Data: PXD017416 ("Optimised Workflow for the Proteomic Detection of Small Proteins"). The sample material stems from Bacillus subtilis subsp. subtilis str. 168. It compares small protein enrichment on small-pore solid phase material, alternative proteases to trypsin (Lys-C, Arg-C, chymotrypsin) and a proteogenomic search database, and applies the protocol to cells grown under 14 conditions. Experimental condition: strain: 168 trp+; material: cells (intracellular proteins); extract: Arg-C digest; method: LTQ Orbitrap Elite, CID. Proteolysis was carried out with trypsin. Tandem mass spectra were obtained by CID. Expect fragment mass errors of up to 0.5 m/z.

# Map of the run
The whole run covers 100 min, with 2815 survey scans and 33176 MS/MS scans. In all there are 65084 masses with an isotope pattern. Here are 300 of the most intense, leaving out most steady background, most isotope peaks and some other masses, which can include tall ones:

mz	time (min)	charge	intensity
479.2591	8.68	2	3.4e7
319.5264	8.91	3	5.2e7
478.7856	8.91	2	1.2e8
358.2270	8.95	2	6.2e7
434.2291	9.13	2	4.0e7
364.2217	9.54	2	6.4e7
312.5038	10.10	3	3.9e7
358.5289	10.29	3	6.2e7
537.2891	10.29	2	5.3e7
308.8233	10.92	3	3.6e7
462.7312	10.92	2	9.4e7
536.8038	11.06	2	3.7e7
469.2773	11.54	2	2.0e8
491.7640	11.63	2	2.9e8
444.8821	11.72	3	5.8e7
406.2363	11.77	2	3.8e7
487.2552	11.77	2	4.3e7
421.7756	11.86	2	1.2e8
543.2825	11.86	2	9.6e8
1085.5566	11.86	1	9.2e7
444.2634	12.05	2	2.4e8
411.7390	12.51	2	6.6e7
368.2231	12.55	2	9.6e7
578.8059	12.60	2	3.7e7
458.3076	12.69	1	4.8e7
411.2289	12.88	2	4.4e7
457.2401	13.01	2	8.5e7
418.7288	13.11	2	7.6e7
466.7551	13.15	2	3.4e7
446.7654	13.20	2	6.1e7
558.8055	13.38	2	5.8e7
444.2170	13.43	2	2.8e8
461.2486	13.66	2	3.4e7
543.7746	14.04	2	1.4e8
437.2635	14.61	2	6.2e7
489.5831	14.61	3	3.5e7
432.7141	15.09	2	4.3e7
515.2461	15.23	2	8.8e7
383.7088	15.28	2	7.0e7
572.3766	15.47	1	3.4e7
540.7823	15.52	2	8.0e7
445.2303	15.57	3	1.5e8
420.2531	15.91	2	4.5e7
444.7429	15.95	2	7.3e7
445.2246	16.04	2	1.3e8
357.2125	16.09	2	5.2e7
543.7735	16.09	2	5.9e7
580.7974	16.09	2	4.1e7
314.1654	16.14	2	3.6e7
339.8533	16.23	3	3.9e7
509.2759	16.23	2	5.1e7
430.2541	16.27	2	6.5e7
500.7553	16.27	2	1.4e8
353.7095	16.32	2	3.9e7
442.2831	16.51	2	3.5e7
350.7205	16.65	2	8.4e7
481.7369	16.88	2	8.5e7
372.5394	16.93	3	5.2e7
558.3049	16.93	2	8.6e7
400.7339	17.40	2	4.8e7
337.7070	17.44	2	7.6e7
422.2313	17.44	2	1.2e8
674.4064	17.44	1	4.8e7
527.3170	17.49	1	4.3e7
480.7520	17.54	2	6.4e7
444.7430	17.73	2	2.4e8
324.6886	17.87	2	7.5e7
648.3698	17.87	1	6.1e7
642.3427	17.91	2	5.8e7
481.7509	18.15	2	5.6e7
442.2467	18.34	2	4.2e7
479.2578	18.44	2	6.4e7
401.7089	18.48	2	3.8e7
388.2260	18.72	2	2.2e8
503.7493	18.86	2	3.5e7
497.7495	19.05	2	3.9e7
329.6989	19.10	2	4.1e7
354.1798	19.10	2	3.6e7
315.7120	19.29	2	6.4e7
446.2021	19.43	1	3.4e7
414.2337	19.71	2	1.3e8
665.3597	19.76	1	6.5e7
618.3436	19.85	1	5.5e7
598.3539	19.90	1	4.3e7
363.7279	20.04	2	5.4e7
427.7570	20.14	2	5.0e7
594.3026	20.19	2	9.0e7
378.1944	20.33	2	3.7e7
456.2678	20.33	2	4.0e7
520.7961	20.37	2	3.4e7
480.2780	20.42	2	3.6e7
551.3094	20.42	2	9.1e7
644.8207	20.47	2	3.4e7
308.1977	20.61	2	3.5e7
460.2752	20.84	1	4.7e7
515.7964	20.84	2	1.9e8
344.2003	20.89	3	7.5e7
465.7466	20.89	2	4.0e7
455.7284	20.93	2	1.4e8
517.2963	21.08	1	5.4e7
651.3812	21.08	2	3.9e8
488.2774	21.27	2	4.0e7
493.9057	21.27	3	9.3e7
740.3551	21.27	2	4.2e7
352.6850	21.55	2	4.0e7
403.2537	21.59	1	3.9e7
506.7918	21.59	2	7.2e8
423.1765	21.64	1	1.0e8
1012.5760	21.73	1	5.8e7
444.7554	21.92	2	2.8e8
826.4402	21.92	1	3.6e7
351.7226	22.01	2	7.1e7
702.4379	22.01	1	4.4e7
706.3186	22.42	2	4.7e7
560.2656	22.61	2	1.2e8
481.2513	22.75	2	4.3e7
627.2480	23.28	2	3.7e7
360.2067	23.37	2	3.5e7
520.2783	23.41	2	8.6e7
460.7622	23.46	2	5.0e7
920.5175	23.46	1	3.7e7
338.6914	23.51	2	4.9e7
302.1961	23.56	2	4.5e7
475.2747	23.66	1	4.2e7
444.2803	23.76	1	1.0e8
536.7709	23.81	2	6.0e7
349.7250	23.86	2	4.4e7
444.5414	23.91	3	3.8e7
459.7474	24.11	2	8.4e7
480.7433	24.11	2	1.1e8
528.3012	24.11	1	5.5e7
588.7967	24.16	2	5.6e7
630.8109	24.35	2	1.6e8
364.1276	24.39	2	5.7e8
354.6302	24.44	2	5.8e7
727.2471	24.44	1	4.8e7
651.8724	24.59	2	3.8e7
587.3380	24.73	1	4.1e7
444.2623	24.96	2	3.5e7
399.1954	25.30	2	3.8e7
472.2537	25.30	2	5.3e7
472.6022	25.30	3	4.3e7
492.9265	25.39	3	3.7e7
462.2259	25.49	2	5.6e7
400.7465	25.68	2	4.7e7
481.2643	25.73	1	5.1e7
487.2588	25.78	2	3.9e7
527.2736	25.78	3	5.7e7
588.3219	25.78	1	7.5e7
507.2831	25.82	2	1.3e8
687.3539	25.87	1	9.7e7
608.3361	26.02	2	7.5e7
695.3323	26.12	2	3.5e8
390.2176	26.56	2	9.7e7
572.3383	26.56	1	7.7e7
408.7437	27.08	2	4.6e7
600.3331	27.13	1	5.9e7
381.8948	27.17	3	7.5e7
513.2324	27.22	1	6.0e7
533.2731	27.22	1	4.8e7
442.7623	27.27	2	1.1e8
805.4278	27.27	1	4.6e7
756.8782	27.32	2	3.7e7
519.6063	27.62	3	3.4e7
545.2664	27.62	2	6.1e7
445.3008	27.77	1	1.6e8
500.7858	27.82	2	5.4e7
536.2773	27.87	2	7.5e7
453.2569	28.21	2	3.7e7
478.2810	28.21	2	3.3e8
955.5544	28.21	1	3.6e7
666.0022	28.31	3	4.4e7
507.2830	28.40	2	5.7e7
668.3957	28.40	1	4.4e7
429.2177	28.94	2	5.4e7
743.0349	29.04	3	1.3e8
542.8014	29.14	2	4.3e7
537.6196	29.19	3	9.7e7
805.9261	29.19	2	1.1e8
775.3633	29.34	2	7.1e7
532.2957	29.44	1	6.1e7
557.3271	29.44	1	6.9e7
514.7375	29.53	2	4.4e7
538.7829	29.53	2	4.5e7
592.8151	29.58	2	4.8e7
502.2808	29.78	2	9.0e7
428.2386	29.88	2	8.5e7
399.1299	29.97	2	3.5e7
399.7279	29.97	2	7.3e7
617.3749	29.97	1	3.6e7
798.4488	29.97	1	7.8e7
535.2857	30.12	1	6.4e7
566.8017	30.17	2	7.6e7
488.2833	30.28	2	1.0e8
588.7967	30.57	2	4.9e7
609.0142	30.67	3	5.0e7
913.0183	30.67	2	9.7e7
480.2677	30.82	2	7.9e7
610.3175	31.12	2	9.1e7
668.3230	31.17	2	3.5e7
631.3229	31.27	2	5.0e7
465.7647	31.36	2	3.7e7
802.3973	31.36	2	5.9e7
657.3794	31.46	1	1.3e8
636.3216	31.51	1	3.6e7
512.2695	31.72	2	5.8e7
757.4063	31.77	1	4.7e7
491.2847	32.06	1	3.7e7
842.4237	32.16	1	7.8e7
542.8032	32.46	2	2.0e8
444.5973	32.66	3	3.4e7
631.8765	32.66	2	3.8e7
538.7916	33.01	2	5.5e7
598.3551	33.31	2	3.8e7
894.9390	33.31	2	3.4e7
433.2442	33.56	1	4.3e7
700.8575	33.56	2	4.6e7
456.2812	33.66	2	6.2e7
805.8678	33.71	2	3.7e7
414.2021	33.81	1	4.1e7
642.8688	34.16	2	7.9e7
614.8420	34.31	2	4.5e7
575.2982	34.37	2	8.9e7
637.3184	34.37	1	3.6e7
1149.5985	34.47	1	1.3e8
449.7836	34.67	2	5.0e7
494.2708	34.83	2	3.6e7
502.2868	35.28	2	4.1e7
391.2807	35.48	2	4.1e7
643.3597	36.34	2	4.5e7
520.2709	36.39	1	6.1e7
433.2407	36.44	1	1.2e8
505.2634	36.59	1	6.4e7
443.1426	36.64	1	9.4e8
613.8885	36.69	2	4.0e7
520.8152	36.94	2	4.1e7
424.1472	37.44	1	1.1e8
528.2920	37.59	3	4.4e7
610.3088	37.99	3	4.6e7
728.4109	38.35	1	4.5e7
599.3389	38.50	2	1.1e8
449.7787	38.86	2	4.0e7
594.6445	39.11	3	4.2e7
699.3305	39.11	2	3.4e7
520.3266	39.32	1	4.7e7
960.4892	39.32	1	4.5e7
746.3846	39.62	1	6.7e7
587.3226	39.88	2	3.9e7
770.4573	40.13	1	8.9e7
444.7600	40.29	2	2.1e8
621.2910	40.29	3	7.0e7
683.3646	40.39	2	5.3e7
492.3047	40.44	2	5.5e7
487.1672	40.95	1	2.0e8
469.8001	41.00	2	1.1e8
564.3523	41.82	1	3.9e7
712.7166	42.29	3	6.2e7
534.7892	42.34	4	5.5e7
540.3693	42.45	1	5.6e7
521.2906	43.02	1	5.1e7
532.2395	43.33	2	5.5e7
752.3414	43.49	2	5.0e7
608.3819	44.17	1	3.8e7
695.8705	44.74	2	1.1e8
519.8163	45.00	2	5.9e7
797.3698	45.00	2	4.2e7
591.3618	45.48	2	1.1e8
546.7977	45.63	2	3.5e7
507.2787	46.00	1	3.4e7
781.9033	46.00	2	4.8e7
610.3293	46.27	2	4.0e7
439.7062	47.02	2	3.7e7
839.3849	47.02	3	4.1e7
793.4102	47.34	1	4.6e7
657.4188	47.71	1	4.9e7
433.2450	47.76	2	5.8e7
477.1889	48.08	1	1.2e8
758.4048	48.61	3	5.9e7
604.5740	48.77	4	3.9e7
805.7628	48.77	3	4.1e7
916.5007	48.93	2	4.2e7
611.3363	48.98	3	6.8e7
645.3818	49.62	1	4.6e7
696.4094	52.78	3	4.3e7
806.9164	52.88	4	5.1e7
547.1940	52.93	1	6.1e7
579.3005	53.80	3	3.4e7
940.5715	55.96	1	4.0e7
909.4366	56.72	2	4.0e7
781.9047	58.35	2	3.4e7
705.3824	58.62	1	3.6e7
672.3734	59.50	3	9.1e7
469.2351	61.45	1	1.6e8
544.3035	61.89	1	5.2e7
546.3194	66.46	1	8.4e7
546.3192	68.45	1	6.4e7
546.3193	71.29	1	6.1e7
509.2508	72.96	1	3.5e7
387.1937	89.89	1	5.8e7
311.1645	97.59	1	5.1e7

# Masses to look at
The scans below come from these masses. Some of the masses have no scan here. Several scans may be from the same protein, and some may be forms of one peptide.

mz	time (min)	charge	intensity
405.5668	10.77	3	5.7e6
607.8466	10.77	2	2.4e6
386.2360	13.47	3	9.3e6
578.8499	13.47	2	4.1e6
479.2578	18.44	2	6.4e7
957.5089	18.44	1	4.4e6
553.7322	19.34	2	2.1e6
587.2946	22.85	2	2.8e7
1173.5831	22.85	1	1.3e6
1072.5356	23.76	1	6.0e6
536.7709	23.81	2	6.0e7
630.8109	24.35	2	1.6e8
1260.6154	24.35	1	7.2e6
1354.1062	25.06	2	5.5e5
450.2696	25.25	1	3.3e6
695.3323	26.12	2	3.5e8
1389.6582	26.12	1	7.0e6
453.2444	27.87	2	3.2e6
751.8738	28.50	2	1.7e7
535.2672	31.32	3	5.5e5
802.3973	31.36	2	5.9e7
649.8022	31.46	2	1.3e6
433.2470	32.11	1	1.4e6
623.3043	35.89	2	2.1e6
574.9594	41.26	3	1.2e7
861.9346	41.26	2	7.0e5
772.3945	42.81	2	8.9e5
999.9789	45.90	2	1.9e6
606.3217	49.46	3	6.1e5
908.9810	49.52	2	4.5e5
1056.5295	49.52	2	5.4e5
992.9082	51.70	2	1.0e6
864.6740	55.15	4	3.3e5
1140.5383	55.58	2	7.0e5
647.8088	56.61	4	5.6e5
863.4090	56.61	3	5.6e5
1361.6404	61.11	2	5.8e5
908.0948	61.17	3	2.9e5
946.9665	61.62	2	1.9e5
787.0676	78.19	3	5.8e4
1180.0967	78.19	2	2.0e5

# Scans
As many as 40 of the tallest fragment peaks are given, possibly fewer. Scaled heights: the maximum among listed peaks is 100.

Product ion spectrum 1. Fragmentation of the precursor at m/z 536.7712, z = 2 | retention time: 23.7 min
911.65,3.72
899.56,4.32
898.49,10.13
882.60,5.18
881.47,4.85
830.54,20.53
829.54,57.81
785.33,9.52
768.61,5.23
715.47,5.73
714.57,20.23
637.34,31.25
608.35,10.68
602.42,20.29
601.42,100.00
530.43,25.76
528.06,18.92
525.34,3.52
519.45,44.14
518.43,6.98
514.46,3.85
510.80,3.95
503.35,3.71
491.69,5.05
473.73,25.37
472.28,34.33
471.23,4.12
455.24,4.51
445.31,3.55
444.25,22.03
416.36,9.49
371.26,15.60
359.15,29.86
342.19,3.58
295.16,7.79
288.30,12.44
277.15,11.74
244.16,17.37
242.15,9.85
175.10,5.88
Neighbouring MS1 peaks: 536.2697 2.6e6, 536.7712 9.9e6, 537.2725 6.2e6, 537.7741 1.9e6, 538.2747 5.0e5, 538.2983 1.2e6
Ions assigned:
175.10 y1+
288.30 y2+
416.36 y3+
530.43 y4+
601.42 y5+
714.57 y6+
829.54 y7+
244.16 b2+
359.15 b3+
472.28 b4+
785.33 b7+
898.49 b8+
342.19 b3-NH3+
455.24 b4-NH3+
525.34 b5-H2O+
881.47 b8-NH3+
444.25 a4+
528.06 parent-H2O++
602.42 y5+ 13C
715.47 y6+ 13C
830.54 y7+ 13C
899.56 b8+ 13C
Hits:
* DQDIANQIR [99%]
Source protein: Protein YukE (yukE, C0SP85)

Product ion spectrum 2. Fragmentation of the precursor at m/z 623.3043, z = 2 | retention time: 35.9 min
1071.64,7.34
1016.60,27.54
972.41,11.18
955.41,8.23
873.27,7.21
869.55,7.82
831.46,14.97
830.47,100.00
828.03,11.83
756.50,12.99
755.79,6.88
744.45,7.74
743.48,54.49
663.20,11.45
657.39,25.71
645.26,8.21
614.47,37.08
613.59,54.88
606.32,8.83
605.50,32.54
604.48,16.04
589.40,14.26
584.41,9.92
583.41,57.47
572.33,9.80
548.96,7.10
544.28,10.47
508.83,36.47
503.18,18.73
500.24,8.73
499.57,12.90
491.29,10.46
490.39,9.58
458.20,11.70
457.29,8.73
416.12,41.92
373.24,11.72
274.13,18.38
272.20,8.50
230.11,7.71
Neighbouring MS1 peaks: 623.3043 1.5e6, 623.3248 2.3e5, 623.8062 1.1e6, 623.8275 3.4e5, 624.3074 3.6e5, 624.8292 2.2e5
Ions assigned:
274.13 y2+
373.24 y3+
583.41 y5+
743.48 y6+
830.47 y7+
1016.60 y8+
508.83 y8++
230.11 b2+
416.12 b3+
503.18 b4+
663.20 b5+
873.27 b7+
972.41 b8+
1071.64 b9+
645.26 b5-H2O+
955.41 b8-NH3+
584.41 y5+ 13C
744.45 y6+ 13C
831.46 y7+ 13C
Hits:
* NDWSC(cam)PIVVR [99%]
Source protein: 2-oxoisovalerate dehydrogenase subunit beta (bfmBAB, P37941)

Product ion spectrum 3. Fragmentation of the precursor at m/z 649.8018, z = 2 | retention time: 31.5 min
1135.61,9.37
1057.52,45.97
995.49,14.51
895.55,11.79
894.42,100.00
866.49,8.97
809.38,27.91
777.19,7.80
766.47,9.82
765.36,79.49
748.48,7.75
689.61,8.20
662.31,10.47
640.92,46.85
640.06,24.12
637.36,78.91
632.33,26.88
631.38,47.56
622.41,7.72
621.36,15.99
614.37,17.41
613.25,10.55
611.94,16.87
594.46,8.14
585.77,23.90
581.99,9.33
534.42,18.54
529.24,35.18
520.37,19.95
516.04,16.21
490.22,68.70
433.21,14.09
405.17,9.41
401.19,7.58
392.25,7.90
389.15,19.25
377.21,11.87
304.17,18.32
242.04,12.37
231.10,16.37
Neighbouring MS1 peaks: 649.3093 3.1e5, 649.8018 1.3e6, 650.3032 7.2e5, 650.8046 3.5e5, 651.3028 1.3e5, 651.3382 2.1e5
Ions assigned:
304.17 y2+
433.21 y3+
490.22 y4+
637.36 y5+
765.36 y6+
894.42 y7+
1057.52 y8+
529.24 y8++
585.77 y9++
614.37 y10++
242.04 b3+
405.17 b4+
662.31 b6+
809.38 b7+
866.49 b8+
995.49 b9+
748.48 y6-NH3+
520.37 y8-H2O++
377.21 a4+
640.92 parent-H2O++
766.47 y6+ 13C
895.55 y7+ 13C
Hits:
* AGLYEQFGEER [99%]
Source protein: 2-oxoisovalerate dehydrogenase subunit beta (bfmBAB, P37941)

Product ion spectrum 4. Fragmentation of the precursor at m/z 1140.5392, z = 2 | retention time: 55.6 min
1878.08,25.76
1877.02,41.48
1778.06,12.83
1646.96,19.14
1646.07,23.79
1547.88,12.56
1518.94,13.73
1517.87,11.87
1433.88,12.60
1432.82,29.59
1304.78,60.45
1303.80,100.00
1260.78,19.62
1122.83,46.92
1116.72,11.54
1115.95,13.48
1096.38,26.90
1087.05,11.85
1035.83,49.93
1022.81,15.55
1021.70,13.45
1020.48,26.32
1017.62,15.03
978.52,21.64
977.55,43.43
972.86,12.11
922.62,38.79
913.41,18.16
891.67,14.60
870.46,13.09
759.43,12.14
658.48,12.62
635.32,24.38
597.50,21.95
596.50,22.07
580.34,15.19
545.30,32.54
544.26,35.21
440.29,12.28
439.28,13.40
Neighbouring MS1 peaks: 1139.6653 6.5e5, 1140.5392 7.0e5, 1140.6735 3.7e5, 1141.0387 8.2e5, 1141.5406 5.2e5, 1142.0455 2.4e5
Ions assigned:
977.55 y9+
1260.78 y12+
1517.87 y14+
1646.07 y15+
635.32 b5+
891.67 b7+
1020.48 b8+
1303.80 b11+
1432.82 b12+
1547.88 b13+
1778.06 b15+
1877.02 b16+
1096.38 b19++
978.52 y9+ 13C
1304.78 b11+ 13C
1433.88 b12+ 13C
1518.94 y14+ 13C
1646.96 y15+ 13C
1878.08 b16+ 13C
Hits:
* GYDWIKQELGIEDETVGQEA [99%]
Source protein: Vegetative protein 296 (sufC, P80866)

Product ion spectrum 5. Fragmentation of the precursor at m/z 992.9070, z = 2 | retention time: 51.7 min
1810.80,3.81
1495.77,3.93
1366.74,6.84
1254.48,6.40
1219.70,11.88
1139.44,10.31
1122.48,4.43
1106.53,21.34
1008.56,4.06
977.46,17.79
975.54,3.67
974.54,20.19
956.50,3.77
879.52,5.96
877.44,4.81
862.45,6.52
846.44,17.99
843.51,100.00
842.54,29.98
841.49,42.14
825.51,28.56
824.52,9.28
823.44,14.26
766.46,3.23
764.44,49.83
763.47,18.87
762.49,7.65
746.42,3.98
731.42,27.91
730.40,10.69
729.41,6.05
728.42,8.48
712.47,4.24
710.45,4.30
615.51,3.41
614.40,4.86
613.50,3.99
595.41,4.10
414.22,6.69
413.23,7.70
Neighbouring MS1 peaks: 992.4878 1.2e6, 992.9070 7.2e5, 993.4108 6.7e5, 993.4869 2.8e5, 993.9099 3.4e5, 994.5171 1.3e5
Ions assigned:
731.42 y6+
846.44 y7+
977.46 y8+
1106.53 y9+
1219.70 y10+
1366.74 y11+
1495.77 y12+
766.46 b6+
879.52 b7+
1008.56 b8+
1139.44 b9+
1254.48 b10+
1810.80 b15+
862.45 b7-NH3+
1122.48 b9-NH3+
Hits:
* DENMEFLEMDPEMAQR [99%]
Source protein: Vegetative protein 296 (sufC, P80866)

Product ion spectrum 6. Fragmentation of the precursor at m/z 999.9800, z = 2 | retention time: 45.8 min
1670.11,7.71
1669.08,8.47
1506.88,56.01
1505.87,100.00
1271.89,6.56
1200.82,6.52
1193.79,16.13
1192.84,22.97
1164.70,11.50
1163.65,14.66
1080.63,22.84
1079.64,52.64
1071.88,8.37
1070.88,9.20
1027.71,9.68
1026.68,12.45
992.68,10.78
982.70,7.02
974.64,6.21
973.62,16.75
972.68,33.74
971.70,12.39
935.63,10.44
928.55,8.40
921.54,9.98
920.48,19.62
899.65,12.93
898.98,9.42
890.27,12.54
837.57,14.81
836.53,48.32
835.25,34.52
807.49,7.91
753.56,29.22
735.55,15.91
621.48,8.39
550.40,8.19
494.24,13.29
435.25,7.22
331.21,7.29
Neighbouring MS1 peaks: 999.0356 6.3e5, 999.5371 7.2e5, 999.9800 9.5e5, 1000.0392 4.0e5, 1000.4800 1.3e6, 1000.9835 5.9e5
Ions assigned:
435.25 y3+
550.40 y4+
621.48 y5+
735.55 y6+
836.53 y7+
935.63 y8+
992.68 y9+
1079.64 y10+
1192.84 y11+
1505.87 y14+
753.56 y14++
1669.08 y15+
835.25 y15++
898.98 y16++
331.21 b3+
494.24 b4+
807.49 b7+
920.48 b8+
1163.65 b11+
890.27 y16-H2O++
837.57 y7+ 13C
921.54 b8+ 13C
1080.63 y10+ 13C
1164.70 b11+ 13C
1193.79 y11+ 13C
1506.88 y14+ 13C
1670.11 y15+ 13C
Hits:
* AMQYPSEISGVTNADFLR [99%]
Source protein: Vegetative protein 296 (sufC, P80866)

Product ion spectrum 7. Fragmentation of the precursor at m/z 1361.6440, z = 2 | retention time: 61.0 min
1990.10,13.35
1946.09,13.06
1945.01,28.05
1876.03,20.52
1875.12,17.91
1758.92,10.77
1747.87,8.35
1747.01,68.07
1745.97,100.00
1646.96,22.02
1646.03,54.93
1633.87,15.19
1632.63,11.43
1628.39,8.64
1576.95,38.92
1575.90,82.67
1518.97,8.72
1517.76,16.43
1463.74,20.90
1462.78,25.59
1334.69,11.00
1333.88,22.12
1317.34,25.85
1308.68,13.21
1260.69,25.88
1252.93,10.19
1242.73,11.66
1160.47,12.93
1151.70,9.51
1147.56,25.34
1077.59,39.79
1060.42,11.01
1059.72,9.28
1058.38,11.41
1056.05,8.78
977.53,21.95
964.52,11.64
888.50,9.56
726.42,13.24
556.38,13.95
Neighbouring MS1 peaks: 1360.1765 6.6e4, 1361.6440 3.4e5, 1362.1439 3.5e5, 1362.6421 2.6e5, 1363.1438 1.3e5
Relative to scan 4, the neutral mass is about 442.21 Da heavier. Recurring here: scan 4's y9+, y12+, y14+ and y15+. Shifted by that mass: that scan's b5+ to 1077.59 (b9+ here), b7+ to 1333.88 (b11+ here), b8+ to 1462.78 (b12+ here), b11+ to 1745.97 (b15+ here), b12+ to 1875.12 (b16+ here).
Ions assigned:
977.53 y9+
1147.56 y11+
1260.69 y12+
1517.76 y14+
1646.03 y15+
1758.92 y16+
1945.01 y17+
964.52 b8+
1077.59 b9+
1333.88 b11+
1462.78 b12+
1575.90 b13+
1745.97 b15+
1875.12 b16+
1990.10 b17+
1252.93 b22++
1317.34 b23++
1242.73 y12-H2O+
1334.69 b11+ 13C
1463.74 b12+ 13C
1576.95 b13+ 13C
1646.96 y15+ 13C
1747.01 b15+ 13C
1876.03 b16+ 13C
1946.09 y17+ 13C
Hits:
* LEAEGYDWIKQELGIEDETVGQEA [99%]
Source protein: Vegetative protein 296 (sufC, P80866)

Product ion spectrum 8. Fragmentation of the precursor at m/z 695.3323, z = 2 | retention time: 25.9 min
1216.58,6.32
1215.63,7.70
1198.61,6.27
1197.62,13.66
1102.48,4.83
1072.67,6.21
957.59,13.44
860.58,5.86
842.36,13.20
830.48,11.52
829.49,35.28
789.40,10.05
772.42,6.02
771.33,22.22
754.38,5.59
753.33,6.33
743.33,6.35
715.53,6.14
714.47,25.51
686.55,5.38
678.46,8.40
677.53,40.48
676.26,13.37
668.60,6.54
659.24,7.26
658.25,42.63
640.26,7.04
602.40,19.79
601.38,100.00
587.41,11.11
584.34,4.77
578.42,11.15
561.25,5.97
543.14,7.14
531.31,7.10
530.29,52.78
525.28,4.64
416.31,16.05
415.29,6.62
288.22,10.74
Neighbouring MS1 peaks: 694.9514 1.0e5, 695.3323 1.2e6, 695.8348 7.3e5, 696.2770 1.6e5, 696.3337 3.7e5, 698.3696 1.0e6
Compared with scan 1, this peptide measures about 317.12 Da heavier. Recurring here: scan 1's y2+, y3+, y4+, y5+, y6+ and y7+. Shifted by that mass: that scan's b2+ to 561.25 (b5+ here), b3+ to 676.26 (b6+ here), b4+ to 789.40 (b7+ here), b7+ to 1102.48 (b10+ here), b8+ to 1215.63 (b11+ here).
Ions assigned:
288.22 y2+
416.31 y3+
530.29 y4+
601.38 y5+
714.47 y6+
829.49 y7+
957.59 y8+
1072.67 y9+
587.41 y10++
561.25 b5+
676.26 b6+
789.40 b7+
860.58 b8+
1102.48 b10+
1215.63 b11+
584.34 y5-NH3+
578.42 y10-H2O++
543.14 b5-H2O+
658.25 b6-H2O+
771.33 b7-H2O+
842.36 b8-H2O+
1197.62 b11-H2O+
686.55 parent-H2O++
531.31 y4+ 13C
602.40 y5+ 13C
715.53 y6+ 13C
830.48 y7+ 13C
1216.58 b11+ 13C
Hits:
* ESTDQDIANQIR [99%]
Source protein: Protein YukE (yukE, C0SP85)

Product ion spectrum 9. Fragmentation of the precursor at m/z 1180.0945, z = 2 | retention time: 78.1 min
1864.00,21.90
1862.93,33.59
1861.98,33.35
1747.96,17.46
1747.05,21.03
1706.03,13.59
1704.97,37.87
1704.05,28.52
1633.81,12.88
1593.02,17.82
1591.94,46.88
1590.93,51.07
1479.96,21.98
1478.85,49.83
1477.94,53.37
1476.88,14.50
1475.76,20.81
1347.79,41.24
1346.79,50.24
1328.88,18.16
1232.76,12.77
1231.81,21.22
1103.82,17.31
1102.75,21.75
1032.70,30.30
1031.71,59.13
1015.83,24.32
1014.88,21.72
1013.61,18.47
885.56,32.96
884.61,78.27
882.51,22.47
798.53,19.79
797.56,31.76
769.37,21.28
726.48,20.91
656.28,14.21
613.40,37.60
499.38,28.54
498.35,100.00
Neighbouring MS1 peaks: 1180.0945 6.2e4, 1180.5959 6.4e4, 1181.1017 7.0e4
Ions assigned:
498.35 y4+
613.40 y5+
726.48 y6+
797.56 y7+
884.61 y8+
1031.71 y9+
1102.75 y10+
1231.81 y11+
1346.79 y12+
1477.94 y13+
1590.93 y14+
1704.05 y15+
656.28 b6+
769.37 b7+
882.51 b8+
1013.61 b9+
1475.76 b13+
1633.81 b15+
1747.05 b16+
1861.98 b17+
1328.88 b12+ or y12-H2O+
499.38 y4+ 13C
798.53 y7+ 13C
885.56 y8+ 13C
1032.70 y9+ 13C
1103.82 y10+ 13C
1232.76 y11+ 13C
1347.79 y12+ 13C
1476.88 b13+ 13C
1478.85 y13+ 13C
1591.94 y14+ 13C
1747.96 b16+ 13C
1862.93 b17+ 13C
Hits:
* TNDPDILLMDEAFSALDPLIR [99%]
Source protein: Glycine betaine transport ATP-binding protein OpuAA (opuAA, P46920)

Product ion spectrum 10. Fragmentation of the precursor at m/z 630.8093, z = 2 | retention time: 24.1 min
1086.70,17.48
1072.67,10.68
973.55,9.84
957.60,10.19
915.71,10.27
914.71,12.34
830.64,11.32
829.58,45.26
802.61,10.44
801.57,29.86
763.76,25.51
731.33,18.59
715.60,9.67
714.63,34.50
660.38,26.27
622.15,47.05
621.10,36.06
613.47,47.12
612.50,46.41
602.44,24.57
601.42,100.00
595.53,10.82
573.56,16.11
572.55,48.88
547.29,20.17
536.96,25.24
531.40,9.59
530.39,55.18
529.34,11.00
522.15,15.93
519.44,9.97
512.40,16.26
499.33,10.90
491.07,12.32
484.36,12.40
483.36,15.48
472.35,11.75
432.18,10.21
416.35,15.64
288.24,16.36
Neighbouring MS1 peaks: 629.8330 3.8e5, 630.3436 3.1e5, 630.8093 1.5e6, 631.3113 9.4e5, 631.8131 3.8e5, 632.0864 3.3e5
Against scan 8, the neutral mass is about 129.05 Da lighter. Shared peaks include scan 8's y2+, y3+, y4+, y5+, y6+, y7+, y8+ and y9+. Shifted by that mass: scan 8's b5+ to 432.18 (b4+ here), b6+ to 547.29 (b5+ here), b7+ to 660.38 (b6+ here), b8+ to 731.33 (b7+ here), b10+ to 973.55 (b9+ here).
Ions assigned:
288.24 y2+
416.35 y3+
530.39 y4+
601.42 y5+
714.63 y6+
829.58 y7+
957.60 y8+
1072.67 y9+
536.96 y9++
432.18 b4+
547.29 b5+
660.38 b6+
731.33 b7+
973.55 b9+
1086.70 b10+
512.40 y4-H2O+
529.34 b5-H2O+
622.15 parent-H2O++
531.40 y4+ 13C
602.44 y5+ 13C
715.60 y6+ 13C
830.64 y7+ 13C
Hits:
* STDQDIANQIR [99%]
Source protein: Protein YukE (yukE, C0SP85)

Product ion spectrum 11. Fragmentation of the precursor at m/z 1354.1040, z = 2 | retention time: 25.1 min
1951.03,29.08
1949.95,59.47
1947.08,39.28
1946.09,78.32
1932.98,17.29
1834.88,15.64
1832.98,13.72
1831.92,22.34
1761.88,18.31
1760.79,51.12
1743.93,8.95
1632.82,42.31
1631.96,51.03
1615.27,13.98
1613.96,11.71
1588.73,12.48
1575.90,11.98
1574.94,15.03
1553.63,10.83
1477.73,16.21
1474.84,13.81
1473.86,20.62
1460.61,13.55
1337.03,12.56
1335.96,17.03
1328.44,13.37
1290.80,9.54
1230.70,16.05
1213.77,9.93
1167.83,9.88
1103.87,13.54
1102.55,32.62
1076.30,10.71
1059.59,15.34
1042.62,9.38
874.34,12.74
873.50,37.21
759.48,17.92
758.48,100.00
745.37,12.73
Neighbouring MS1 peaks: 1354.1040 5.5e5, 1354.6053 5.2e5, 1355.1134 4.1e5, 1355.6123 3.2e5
Ions assigned:
758.48 y7+
873.50 y8+
1102.55 y10+
1230.70 y11+
1473.86 y13+
1574.94 y14+
1631.96 y15+
1760.79 y16+
1831.92 y17+
1946.09 y18+
1477.73 b14+
1834.88 b17+
1949.95 b18+
1213.77 y11-NH3+
1743.93 y16-NH3+
745.37 b7-NH3+
1059.59 b10-NH3+
1460.61 b14-NH3+
1588.73 b15-NH3+
1932.98 b18-NH3+
759.48 y7+ 13C
874.34 y8+ 13C
1474.84 y13+ 13C
1575.90 y14+ 13C
1632.82 y15+ 13C
1761.88 y16+ 13C
1832.98 y17+ 13C
1947.08 y18+ 13C
1951.03 b18+ 13C
Hits:
* AGNNEYINAEGTNEQTQDPSAQEVK [90%]
Source protein: Glycine betaine transport ATP-binding protein OpuAA (opuAA, P46920)

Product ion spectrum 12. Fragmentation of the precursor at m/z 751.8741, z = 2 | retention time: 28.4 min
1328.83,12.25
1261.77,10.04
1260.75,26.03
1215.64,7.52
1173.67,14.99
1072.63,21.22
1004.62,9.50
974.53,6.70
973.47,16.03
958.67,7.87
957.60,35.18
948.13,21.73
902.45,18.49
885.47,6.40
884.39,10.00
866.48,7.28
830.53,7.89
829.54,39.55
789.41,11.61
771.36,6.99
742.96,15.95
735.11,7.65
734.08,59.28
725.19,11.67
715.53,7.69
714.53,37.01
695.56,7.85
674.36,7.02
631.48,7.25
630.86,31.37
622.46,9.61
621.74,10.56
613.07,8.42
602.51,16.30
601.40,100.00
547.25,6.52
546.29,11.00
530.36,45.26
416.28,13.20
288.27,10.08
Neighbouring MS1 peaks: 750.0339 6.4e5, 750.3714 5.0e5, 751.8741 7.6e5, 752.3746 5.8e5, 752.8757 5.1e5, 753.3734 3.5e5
Relative to scan 8, the neutral mass is about 113.08 Da heavier. The peaks in common include scan 8's y2+, y3+, y4+, y5+, y6+, y7+, y8+ and y9+. Shifted by that mass: scan 8's b5+ to 674.36 (b6+ here), b6+ to 789.41 (b7+ here), b7+ to 902.45 (b8+ here), b8+ to 973.47 (b9+ here), b10+ to 1215.64 (b11+ here).
Ions assigned:
288.27 y2+
416.28 y3+
530.36 y4+
601.40 y5+
714.53 y6+
829.54 y7+
957.60 y8+
1072.63 y9+
1173.67 y10+
1260.75 y11+
630.86 y11++
695.56 y12++
546.29 b5+
674.36 b6+
789.41 b7+
902.45 b8+
973.47 b9+
1215.64 b11+
1328.83 b12+
771.36 b7-H2O+
884.39 b8-H2O+
742.96 parent-H2O++
602.51 y5+ 13C
715.53 y6+ 13C
830.53 y7+ 13C
958.67 y8+ 13C
974.53 b9+ 13C
1261.77 y11+ 13C
Hits:
* LESTDQDIANQIR [99%]
Source protein: Protein YukE (yukE, C0SP85)

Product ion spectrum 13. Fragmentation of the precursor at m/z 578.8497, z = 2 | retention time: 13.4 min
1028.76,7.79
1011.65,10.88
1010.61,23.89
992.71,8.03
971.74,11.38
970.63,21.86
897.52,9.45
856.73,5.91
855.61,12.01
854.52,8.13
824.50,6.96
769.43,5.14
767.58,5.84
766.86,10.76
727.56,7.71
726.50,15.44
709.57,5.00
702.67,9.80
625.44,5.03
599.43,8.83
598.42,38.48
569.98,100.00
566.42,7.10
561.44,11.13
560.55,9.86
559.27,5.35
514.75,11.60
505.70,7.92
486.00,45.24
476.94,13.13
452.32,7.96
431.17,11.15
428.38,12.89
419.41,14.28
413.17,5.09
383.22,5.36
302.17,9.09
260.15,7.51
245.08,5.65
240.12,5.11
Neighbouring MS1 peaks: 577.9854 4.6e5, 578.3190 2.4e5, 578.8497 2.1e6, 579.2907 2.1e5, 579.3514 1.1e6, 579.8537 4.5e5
Ions assigned:
260.15 y2+
598.42 y5+
726.50 y6+
855.61 y7+
428.38 y7++
970.63 y8+
486.00 y8++
302.17 b3+
431.17 b4+
559.27 b5+
769.43 b7+
897.52 b8+
1010.61 b9+
709.57 y6-NH3+
419.41 y7-H2O++
476.94 y8-H2O++
413.17 b4-H2O+
569.98 parent-H2O++
599.43 y5+ 13C
727.56 y6+ 13C
856.73 y7+ 13C
971.74 y8+ 13C
1011.65 b9+ 13C
Hits:
* SVDEKPIKIK [99%]
Source protein: Glycine betaine transport ATP-binding protein OpuAA (opuAA, P46920)

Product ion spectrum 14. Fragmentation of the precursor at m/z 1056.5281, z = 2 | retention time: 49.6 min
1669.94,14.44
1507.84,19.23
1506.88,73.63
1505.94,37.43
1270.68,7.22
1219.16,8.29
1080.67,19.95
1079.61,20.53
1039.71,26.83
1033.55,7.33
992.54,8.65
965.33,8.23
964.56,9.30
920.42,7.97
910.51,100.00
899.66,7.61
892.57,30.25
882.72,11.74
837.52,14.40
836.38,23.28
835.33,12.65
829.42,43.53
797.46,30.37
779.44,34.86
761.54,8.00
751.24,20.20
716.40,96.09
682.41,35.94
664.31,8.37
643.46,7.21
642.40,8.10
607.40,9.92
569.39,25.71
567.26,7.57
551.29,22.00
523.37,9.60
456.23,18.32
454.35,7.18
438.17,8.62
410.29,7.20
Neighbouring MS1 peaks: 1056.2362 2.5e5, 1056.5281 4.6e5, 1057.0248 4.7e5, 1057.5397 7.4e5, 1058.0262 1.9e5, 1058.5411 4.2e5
Against scan 6, the neutral mass is about 113.10 Da heavier. The peaks in common include scan 6's y7+, y9+, y10+, y14+ and y15++. Moved by the same mass: that scan's b4+ to 607.40 (b5+ here), b7+ to 920.42 (b8+ here), b8+ to 1033.55 (b9+ here).
Ions assigned:
836.38 y7+
992.54 y9+
1079.61 y10+
1505.94 y14+
835.33 y15++
964.56 y17++
607.40 b5+
920.42 b8+
1033.55 b9+
892.57 a8+
837.52 y7+ 13C
Hits:
* LAMQYPSEISGVTNADFLR [90%]
Source protein: Vegetative protein 296 (sufC, P80866)

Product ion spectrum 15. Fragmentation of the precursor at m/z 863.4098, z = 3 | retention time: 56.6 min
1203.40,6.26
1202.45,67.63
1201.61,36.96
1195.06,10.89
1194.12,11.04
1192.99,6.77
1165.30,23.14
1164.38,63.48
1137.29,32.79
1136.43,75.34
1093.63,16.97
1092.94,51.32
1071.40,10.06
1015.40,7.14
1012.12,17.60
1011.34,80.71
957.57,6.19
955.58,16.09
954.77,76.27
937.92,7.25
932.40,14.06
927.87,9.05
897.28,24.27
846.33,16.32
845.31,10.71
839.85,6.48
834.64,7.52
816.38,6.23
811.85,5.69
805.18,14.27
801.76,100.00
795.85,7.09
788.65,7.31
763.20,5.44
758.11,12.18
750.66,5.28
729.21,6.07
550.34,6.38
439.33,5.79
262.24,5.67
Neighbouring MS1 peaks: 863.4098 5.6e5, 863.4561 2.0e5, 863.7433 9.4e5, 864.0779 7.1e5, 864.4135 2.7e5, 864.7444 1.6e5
Ions assigned:
262.24 y2+
805.18 y13++
897.28 y15++
954.77 y16++
1011.34 y17++
1092.94 y18++
1136.43 y19++
758.11 y19+++
1201.61 y20++
801.76 y20+++
1164.38 b20++
550.34 b5-H2O+
Hits:
* SVMSYIDAINLAMKEEMERDSR [90%]
Source protein: 2-oxoisovalerate dehydrogenase subunit beta (bfmBAB, P37941)

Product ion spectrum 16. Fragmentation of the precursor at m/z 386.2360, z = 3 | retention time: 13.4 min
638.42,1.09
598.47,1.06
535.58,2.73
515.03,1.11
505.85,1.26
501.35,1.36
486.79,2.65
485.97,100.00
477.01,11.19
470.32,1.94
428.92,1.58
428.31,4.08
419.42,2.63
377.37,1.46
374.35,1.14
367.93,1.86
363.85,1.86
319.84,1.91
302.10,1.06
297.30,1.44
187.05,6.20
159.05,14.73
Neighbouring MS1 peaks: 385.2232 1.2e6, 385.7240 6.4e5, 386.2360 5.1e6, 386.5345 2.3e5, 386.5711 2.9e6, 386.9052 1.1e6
Ions assigned:
428.31 y7++
485.97 y8++
535.58 y9++
187.05 b2+
419.42 y7-H2O++
477.01 y8-H2O++
159.05 a2+
Hits:
* SVDEKPIKIK [99%]
Source protein: Glycine betaine transport ATP-binding protein OpuAA (opuAA, P46920)

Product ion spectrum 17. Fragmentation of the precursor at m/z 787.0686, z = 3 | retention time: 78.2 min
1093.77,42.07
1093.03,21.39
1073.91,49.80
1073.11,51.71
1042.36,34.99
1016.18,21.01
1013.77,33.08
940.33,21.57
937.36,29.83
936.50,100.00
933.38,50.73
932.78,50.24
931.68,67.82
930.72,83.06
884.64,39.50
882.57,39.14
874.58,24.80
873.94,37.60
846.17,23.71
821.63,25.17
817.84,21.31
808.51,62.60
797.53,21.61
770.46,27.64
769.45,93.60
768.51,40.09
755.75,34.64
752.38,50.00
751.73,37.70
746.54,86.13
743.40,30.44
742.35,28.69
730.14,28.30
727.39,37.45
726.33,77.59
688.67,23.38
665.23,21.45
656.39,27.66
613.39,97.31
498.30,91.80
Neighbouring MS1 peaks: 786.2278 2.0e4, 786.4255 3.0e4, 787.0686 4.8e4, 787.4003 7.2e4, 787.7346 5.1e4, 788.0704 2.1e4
The same neutral mass as scan 9, at another charge and at about the same time. Shared peaks include that scan's b6+, b7+, b8+, y4+, y5+, y7+ and y8+.
Ions assigned:
498.30 y4+
613.39 y5+
797.53 y7+
884.64 y8+
656.39 b6+
769.45 b7+
882.57 b8+
817.84 b15++
873.94 b16++
1093.03 b20++
770.46 b7+ 13C
Hits:
* TNDPDILLMDEAFSALDPLIR [90%]
Source protein: Glycine betaine transport ATP-binding protein OpuAA (opuAA, P46920)

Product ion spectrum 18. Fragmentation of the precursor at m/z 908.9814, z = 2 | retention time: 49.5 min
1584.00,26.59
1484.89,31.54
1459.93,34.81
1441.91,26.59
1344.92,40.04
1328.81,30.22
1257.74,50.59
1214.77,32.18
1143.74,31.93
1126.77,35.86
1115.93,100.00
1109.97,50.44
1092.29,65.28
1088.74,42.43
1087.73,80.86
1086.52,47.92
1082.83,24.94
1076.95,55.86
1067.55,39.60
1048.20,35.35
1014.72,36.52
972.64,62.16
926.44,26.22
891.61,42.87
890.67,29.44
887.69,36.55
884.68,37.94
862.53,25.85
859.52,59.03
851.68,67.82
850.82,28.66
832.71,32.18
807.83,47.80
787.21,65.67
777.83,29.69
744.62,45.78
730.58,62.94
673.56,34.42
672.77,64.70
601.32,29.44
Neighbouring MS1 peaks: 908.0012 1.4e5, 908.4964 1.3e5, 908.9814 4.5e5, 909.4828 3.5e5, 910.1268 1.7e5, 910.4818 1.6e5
Ions assigned:
744.62 y7+
859.52 y8+
972.64 y9+
1087.73 y10+
601.32 y11++
1344.92 y13+
1459.93 y14+
787.21 y15++
851.68 y16++
1484.89 b14+
1584.00 b15+
1441.91 y14-H2O+
730.58 y14++ or b7+
1257.74 b12+ or y12+
1088.74 y10+ 13C
Hits:
* DEIDSGLDIDALKVVSK [99%]
Source protein: Vegetative protein 296 (sufC, P80866)

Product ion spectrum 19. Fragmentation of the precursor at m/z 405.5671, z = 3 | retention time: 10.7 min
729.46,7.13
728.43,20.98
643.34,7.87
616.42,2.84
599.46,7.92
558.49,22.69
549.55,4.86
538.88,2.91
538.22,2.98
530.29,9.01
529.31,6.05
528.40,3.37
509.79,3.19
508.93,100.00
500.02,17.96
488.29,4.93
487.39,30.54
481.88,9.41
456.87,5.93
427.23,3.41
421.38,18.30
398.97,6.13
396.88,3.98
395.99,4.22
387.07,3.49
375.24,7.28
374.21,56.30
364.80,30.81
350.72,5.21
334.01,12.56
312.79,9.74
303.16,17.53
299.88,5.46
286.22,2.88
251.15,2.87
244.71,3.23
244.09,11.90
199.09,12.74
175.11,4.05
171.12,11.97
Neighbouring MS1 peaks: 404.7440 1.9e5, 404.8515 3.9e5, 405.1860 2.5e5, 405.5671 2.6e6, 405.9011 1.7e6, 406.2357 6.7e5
Ions assigned:
175.11 y1+
303.16 y2+
374.21 y3+
487.39 y4+
244.09 y4++
616.42 y5+
508.93 y10++
558.49 y11++
199.09 b2+
528.40 b6+
599.46 b7+
728.43 b8+
364.80 b8++
421.38 b9++
456.87 b10++
286.22 y2-NH3+
500.02 y10-H2O++
171.12 a2+
375.24 y3+ 13C
488.29 y4+ 13C
729.46 b8+ 13C
Hits:
* VVKSGGAELAQR [99%]
Source protein: Vegetative protein 296 (sufC, P80866)

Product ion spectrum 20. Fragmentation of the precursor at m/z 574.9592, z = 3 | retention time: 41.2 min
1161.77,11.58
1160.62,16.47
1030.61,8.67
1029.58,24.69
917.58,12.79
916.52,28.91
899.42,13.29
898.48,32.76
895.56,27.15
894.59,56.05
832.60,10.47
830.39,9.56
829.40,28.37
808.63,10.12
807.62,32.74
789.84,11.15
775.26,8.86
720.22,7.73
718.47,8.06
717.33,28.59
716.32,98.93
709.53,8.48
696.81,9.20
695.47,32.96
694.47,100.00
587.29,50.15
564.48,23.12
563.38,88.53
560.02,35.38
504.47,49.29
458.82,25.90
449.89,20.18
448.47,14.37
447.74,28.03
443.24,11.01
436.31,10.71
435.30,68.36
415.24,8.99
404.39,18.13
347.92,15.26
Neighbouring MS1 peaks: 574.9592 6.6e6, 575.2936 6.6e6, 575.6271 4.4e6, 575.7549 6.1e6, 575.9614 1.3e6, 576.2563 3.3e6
Ions assigned:
435.30 y3+
563.38 y4+
694.47 y5+
347.92 y5++
807.62 y6+
404.39 y6++
894.59 y7+
447.74 y7++
504.47 y8++
587.29 b5+
716.32 b6+
829.40 b7+
916.52 b8+
458.82 b8++
1029.58 b9+
1160.62 b10+
560.02 y9-H2O++
898.48 b8-H2O+
449.89 b8-H2O++
709.53 b12-H2O++
415.24 b3+ or b7++
775.26 b13++ or y13-H2O++
436.31 y3+ 13C
564.48 y4+ 13C
695.47 y5+ 13C
717.33 b6+ 13C
808.63 y6+ 13C
830.39 b7+ 13C
895.56 y7+ 13C
899.42 b8-H2O+ 13C
917.58 b8+ 13C
1030.61 b9+ 13C
1161.77 b10+ 13C
Hits:
* REEGDEISLMKFIR [90%]
Source protein: Vegetative protein 296 (sufC, P80866)

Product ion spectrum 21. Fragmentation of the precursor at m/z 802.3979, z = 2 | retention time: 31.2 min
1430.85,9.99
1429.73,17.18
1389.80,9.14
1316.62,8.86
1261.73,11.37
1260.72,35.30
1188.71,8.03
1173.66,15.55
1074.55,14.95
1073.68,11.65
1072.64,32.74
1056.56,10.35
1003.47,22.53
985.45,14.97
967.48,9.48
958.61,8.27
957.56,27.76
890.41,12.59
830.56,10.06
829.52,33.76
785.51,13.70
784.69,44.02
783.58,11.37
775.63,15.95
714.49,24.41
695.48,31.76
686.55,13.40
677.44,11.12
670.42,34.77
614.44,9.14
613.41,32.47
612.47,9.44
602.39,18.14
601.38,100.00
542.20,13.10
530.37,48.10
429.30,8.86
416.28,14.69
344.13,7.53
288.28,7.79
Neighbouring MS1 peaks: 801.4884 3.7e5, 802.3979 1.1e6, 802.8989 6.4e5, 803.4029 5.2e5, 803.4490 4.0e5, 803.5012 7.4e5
Compared with scan 12, this peptide measures about 101.05 Da heavier. Shared peaks include scan 12's y5+, y6+, y7+, y8+, y9+, y10+, y11+ and y12++. Moved by the same mass: that scan's b7+ to 890.41 (b8+ here), b8+ to 1003.47 (b9+ here), b9+ to 1074.55 (b10+ here), b11+ to 1316.62 (b12+ here), b12+ to 1429.73 (b13+ here).
Ions assigned:
288.28 y2+
416.28 y3+
530.37 y4+
601.38 y5+
714.49 y6+
829.52 y7+
957.56 y8+
1072.64 y9+
1173.66 y10+
1260.72 y11+
1389.80 y12+
695.48 y12++
344.13 b3+
890.41 b8+
1003.47 b9+
1074.55 b10+
1188.71 b11+
1316.62 b12+
1429.73 b13+
686.55 y12-H2O++
985.45 b9-H2O+
1056.56 b10-H2O+
602.39 y5+ 13C
830.56 y7+ 13C
958.61 y8+ 13C
1073.68 y9+ 13C
1261.73 y11+ 13C
1430.85 b13+ 13C
Hits:
* TLESTDQDIANQIR [99%]
Source protein: Protein YukE (yukE, C0SP85)

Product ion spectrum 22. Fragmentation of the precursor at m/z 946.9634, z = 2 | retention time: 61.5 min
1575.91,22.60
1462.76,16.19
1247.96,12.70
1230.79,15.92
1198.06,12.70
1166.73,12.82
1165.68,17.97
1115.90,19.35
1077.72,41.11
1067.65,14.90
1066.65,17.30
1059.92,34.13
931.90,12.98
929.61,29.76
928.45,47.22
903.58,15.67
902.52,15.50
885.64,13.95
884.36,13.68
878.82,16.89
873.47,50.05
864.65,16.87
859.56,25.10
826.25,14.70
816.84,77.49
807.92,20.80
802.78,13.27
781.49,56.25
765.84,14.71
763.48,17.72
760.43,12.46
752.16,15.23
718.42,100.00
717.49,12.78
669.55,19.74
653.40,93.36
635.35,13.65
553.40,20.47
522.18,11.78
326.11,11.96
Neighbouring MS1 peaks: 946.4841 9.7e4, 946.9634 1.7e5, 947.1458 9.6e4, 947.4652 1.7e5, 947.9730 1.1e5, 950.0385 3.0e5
Against scan 7, this peptide measures about 829.36 Da lighter. Shared peaks include scan 7's b9+, b12+ and b13+. Shifted by that mass: that scan's y17+ to 1115.90 (y9+ here).
Ions assigned:
1115.90 y9+
1230.79 y10+
826.25 y14++
1077.72 b9+
1462.76 b12+
1575.91 b13+
873.47 b15++
781.49 y13-H2O++
760.43 b7-H2O+
635.35 a6+
816.84 y7+ or b14++
Hits:
* LEAEGYDWIKQELGIE [99%]
Source protein: Vegetative protein 296 (sufC, P80866)

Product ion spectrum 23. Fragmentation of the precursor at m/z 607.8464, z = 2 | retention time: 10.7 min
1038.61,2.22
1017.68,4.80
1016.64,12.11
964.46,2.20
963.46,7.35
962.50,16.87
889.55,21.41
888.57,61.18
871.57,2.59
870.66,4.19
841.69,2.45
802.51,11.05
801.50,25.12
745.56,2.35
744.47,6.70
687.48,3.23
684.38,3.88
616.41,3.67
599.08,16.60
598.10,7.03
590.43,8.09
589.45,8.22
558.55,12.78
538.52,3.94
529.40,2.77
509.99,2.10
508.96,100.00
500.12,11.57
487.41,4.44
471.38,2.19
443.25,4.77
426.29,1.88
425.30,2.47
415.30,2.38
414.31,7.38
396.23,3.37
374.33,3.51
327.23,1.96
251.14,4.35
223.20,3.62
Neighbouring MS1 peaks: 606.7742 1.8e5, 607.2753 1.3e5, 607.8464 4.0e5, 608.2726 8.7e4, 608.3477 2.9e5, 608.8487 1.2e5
Same neutral mass as scan 19, in a different charge state and at about the same time. Recurring here: scan 19's y3+, y4+, y5+, y10++ and y11++.
Ions assigned:
374.33 y3+
487.41 y4+
616.41 y5+
687.48 y6+
744.47 y7+
801.50 y8+
888.57 y9+
1016.64 y10+
508.96 y10++
558.55 y11++
327.23 b3+
414.31 b4+
471.38 b5+
841.69 b9+
870.66 y9-H2O+
500.12 y10-H2O++
396.23 b4-H2O+
599.08 parent-H2O++
415.30 b4+ 13C
745.56 y7+ 13C
802.51 y8+ 13C
889.55 y9+ 13C
1017.68 y10+ 13C
Hits:
* VVKSGGAELAQR [99%]
Source protein: Vegetative protein 296 (sufC, P80866)

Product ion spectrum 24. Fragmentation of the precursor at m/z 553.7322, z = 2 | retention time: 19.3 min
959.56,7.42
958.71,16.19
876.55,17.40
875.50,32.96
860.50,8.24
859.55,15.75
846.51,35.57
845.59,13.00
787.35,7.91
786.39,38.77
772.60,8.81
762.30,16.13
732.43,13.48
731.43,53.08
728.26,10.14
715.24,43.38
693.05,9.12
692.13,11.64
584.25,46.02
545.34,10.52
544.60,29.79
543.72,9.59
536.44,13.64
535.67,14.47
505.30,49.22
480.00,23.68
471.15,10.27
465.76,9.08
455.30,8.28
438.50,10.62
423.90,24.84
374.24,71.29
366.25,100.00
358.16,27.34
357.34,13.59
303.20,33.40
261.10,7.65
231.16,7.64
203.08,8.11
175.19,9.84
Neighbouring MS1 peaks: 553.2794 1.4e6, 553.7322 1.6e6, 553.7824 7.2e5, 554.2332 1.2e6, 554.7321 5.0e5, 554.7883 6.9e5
Relative to scan 5, this peptide measures about 878.35 Da lighter. The peaks in common include scan 5's y6+ and y7+. Shifted by that mass: that scan's b9+ to 261.10 (b2+ here).
Ions assigned:
175.19 y1+
303.20 y2+
374.24 y3+
505.30 y4+
731.43 y6+
366.25 y6++
846.51 y7+
423.90 y7++
261.10 b2+
358.16 b3-H2O+
584.25 b5-H2O+
715.24 b6-H2O+
786.39 b7-H2O+
357.34 y6-H2O++ or y3-NH3+
544.60 parent-H2O++
732.43 y6+ 13C
Hits:
* EMDPEMAQR [99%]
Source protein: Vegetative protein 296 (sufC, P80866)

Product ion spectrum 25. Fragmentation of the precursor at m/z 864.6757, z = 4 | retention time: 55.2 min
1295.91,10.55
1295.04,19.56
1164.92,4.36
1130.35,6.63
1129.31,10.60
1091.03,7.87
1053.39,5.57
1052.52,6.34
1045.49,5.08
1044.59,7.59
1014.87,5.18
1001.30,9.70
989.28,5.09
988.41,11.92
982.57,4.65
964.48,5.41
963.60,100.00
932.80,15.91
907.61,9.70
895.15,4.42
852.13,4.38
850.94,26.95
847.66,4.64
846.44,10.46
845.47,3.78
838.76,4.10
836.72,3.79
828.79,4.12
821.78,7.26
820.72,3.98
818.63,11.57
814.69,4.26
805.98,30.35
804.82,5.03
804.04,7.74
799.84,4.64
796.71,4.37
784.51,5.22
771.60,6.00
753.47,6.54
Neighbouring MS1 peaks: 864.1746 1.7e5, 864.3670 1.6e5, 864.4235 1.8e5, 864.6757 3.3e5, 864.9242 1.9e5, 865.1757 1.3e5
Ions assigned: no ion series assigned
Hits: unassigned

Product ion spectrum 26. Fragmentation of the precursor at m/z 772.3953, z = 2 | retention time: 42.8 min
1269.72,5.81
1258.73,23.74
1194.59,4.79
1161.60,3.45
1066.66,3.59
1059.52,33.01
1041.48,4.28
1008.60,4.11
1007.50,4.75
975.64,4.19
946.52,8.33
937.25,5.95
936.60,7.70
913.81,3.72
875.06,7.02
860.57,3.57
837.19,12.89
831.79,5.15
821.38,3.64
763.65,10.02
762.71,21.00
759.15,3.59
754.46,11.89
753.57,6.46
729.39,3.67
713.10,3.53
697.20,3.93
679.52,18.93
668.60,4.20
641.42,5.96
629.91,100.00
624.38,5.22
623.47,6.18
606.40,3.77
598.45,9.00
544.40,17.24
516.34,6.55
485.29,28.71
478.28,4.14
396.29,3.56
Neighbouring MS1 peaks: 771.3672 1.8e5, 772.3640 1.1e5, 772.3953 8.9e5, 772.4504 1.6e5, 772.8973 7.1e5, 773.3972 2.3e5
Ions assigned:
485.29 y5+
598.45 y6+
860.57 y8+
975.64 y9+
1161.60 y11+
1258.73 y12+
629.91 y12++
946.52 b9+
1059.52 b10+
1269.72 b12+
1041.48 b10-H2O+
679.52 y13++ or y7-H2O+
Hits:
* GEVPADDYVLPIGKA [99%]
Source protein: 2-oxoisovalerate dehydrogenase subunit beta (bfmBAB, P37941)

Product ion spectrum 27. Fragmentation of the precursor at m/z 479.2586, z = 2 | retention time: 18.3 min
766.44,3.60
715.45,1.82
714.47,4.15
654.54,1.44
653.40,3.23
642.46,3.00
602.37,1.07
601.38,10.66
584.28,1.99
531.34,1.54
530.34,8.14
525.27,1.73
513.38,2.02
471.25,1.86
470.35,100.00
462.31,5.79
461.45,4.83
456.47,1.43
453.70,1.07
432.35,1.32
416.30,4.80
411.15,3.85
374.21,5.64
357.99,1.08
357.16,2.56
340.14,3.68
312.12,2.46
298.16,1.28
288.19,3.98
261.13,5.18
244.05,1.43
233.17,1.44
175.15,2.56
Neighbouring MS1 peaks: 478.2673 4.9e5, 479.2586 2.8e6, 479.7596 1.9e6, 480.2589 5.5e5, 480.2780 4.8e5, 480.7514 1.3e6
Relative to scan 1, this peptide measures about 115.03 Da lighter. The peaks in common include scan 1's y1+, y2+, y3+, y4+, y5+ and y6+. Moved by the same mass: scan 1's b4+ to 357.16 (b3+ here).
Ions assigned:
175.15 y1+
288.19 y2+
416.30 y3+
530.34 y4+
601.38 y5+
714.47 y6+
357.16 b3+
513.38 y4-NH3+
340.14 b3-NH3+
411.15 b4-NH3+
653.40 b6-NH3+
766.44 b7-NH3+
470.35 parent-H2O++
531.34 y4+ 13C
602.37 y5+ 13C
654.54 b6-NH3+ 13C
715.45 y6+ 13C
Hits:
* QDIANQIR [99%]
Source protein: Protein YukE (yukE, C0SP85)

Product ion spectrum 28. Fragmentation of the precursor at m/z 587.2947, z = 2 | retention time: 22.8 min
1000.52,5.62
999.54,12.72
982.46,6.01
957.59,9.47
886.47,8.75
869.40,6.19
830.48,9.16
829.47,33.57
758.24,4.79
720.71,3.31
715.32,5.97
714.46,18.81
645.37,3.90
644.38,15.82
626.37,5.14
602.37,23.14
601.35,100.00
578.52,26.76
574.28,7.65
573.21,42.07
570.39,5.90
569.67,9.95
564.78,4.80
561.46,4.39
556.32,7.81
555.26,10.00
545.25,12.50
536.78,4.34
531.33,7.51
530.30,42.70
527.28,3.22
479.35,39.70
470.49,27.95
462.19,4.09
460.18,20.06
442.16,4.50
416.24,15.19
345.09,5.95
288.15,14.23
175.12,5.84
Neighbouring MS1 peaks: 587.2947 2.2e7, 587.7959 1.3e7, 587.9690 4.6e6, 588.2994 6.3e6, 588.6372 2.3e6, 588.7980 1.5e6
Relative to scan 10, the neutral mass is about 87.03 Da lighter. Recurring here: that scan's y2+, y3+, y4+, y5+, y6+, y7+, y8+ and y9++. Moved by the same mass: scan 10's b4+ to 345.09 (b3+ here), b5+ to 460.18 (b4+ here), b6+ to 573.21 (b5+ here), b7+ to 644.38 (b6+ here), b9+ to 886.47 (b8+ here).
Ions assigned:
175.12 y1+
288.15 y2+
416.24 y3+
530.30 y4+
601.35 y5+
714.46 y6+
829.47 y7+
957.59 y8+
479.35 y8++
536.78 y9++
345.09 b3+
460.18 b4+
573.21 b5+
644.38 b6+
758.24 b7+
886.47 b8+
999.54 b9+
470.49 y8-H2O++
442.16 b4-H2O+
555.26 b5-H2O+
626.37 b6-H2O+
869.40 b8-NH3+
982.46 b9-NH3+
545.25 a5+
578.52 parent-H2O++
531.33 y4+ 13C
574.28 b5+ 13C
602.37 y5+ 13C
645.37 b6+ 13C
715.32 y6+ 13C
830.48 y7+ 13C
1000.52 b9+ 13C
Hits:
* TDQDIANQIR [99%]
Source protein: Protein YukE (yukE, C0SP85)

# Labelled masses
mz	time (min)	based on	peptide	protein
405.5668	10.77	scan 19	VVKSGGAELAQR	sufC
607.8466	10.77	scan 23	VVKSGGAELAQR	sufC
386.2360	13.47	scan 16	SVDEKPIKIK	opuAA
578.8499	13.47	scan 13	SVDEKPIKIK	opuAA
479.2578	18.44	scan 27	QDIANQIR	yukE
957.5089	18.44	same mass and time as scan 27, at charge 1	QDIANQIR	yukE
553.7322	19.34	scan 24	EMDPEMAQR	sufC
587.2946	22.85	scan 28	TDQDIANQIR	yukE
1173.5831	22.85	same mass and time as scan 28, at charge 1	TDQDIANQIR	yukE
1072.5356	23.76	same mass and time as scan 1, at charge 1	DQDIANQIR	yukE
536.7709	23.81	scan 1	DQDIANQIR	yukE
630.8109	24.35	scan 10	STDQDIANQIR	yukE
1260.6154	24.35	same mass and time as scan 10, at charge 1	STDQDIANQIR	yukE
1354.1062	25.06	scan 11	AGNNEYINAEGTNEQTQDPSAQEVK	opuAA
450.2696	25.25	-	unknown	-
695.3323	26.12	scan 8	ESTDQDIANQIR	yukE
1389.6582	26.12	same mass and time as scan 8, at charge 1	ESTDQDIANQIR	yukE
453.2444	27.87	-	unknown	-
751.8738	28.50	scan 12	LESTDQDIANQIR	yukE
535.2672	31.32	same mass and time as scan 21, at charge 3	TLESTDQDIANQIR	yukE
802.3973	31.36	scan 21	TLESTDQDIANQIR	yukE
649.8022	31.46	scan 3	AGLYEQFGEER	bfmBAB
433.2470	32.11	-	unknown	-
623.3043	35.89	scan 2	NDWSC(cam)PIVVR	bfmBAB
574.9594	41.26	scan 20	REEGDEISLMKFIR	sufC
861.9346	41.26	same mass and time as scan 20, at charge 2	REEGDEISLMKFIR	sufC
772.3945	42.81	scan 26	GEVPADDYVLPIGKA	bfmBAB
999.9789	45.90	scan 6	AMQYPSEISGVTNADFLR	sufC
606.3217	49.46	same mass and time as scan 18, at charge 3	DEIDSGLDIDALKVVSK	sufC
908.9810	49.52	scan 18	DEIDSGLDIDALKVVSK	sufC
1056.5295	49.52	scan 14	LAMQYPSEISGVTNADFLR	sufC
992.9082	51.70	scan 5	DENMEFLEMDPEMAQR	sufC
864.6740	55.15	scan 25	unknown	-
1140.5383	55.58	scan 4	GYDWIKQELGIEDETVGQEA	sufC
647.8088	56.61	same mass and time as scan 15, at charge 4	SVMSYIDAINLAMKEEMERDSR	bfmBAB
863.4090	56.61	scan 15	SVMSYIDAINLAMKEEMERDSR	bfmBAB
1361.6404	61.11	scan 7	LEAEGYDWIKQELGIEDETVGQEA	sufC
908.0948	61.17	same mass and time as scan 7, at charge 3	LEAEGYDWIKQELGIEDETVGQEA	sufC
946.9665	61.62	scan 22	LEAEGYDWIKQELGIE	sufC
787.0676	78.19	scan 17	TNDPDILLMDEAFSALDPLIR	opuAA
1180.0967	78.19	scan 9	TNDPDILLMDEAFSALDPLIR	opuAA

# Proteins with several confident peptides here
- Scans 1, 8, 10, 12, 21, 27 and 28: 7 peptides of Protein YukE (yukE, C0SP85). These scans cover residues 83-96 of its 97 residues.
- Scans 2, 3, 15 and 26: 4 peptides of 2-oxoisovalerate dehydrogenase subunit beta (bfmBAB, P37941). These scans cover residues 2-23, 42-52, 107-116 and 182-196 of its 327 residues.
- Scans 4, 5, 6, 7, 14, 18, 19, 20, 22, 23 and 24: 10 peptides of Vegetative protein 296 (sufC, P80866). These scans cover residues 86-104, 111-124, 127-142, 172-188 and 226-261 of its 261 residues.
- Scans 9, 11, 13, 16 and 17: 3 peptides of Glycine betaine transport ATP-binding protein OpuAA (opuAA, P46920). These scans cover residues 2-11, 185-205 and 394-418 of its 418 residues.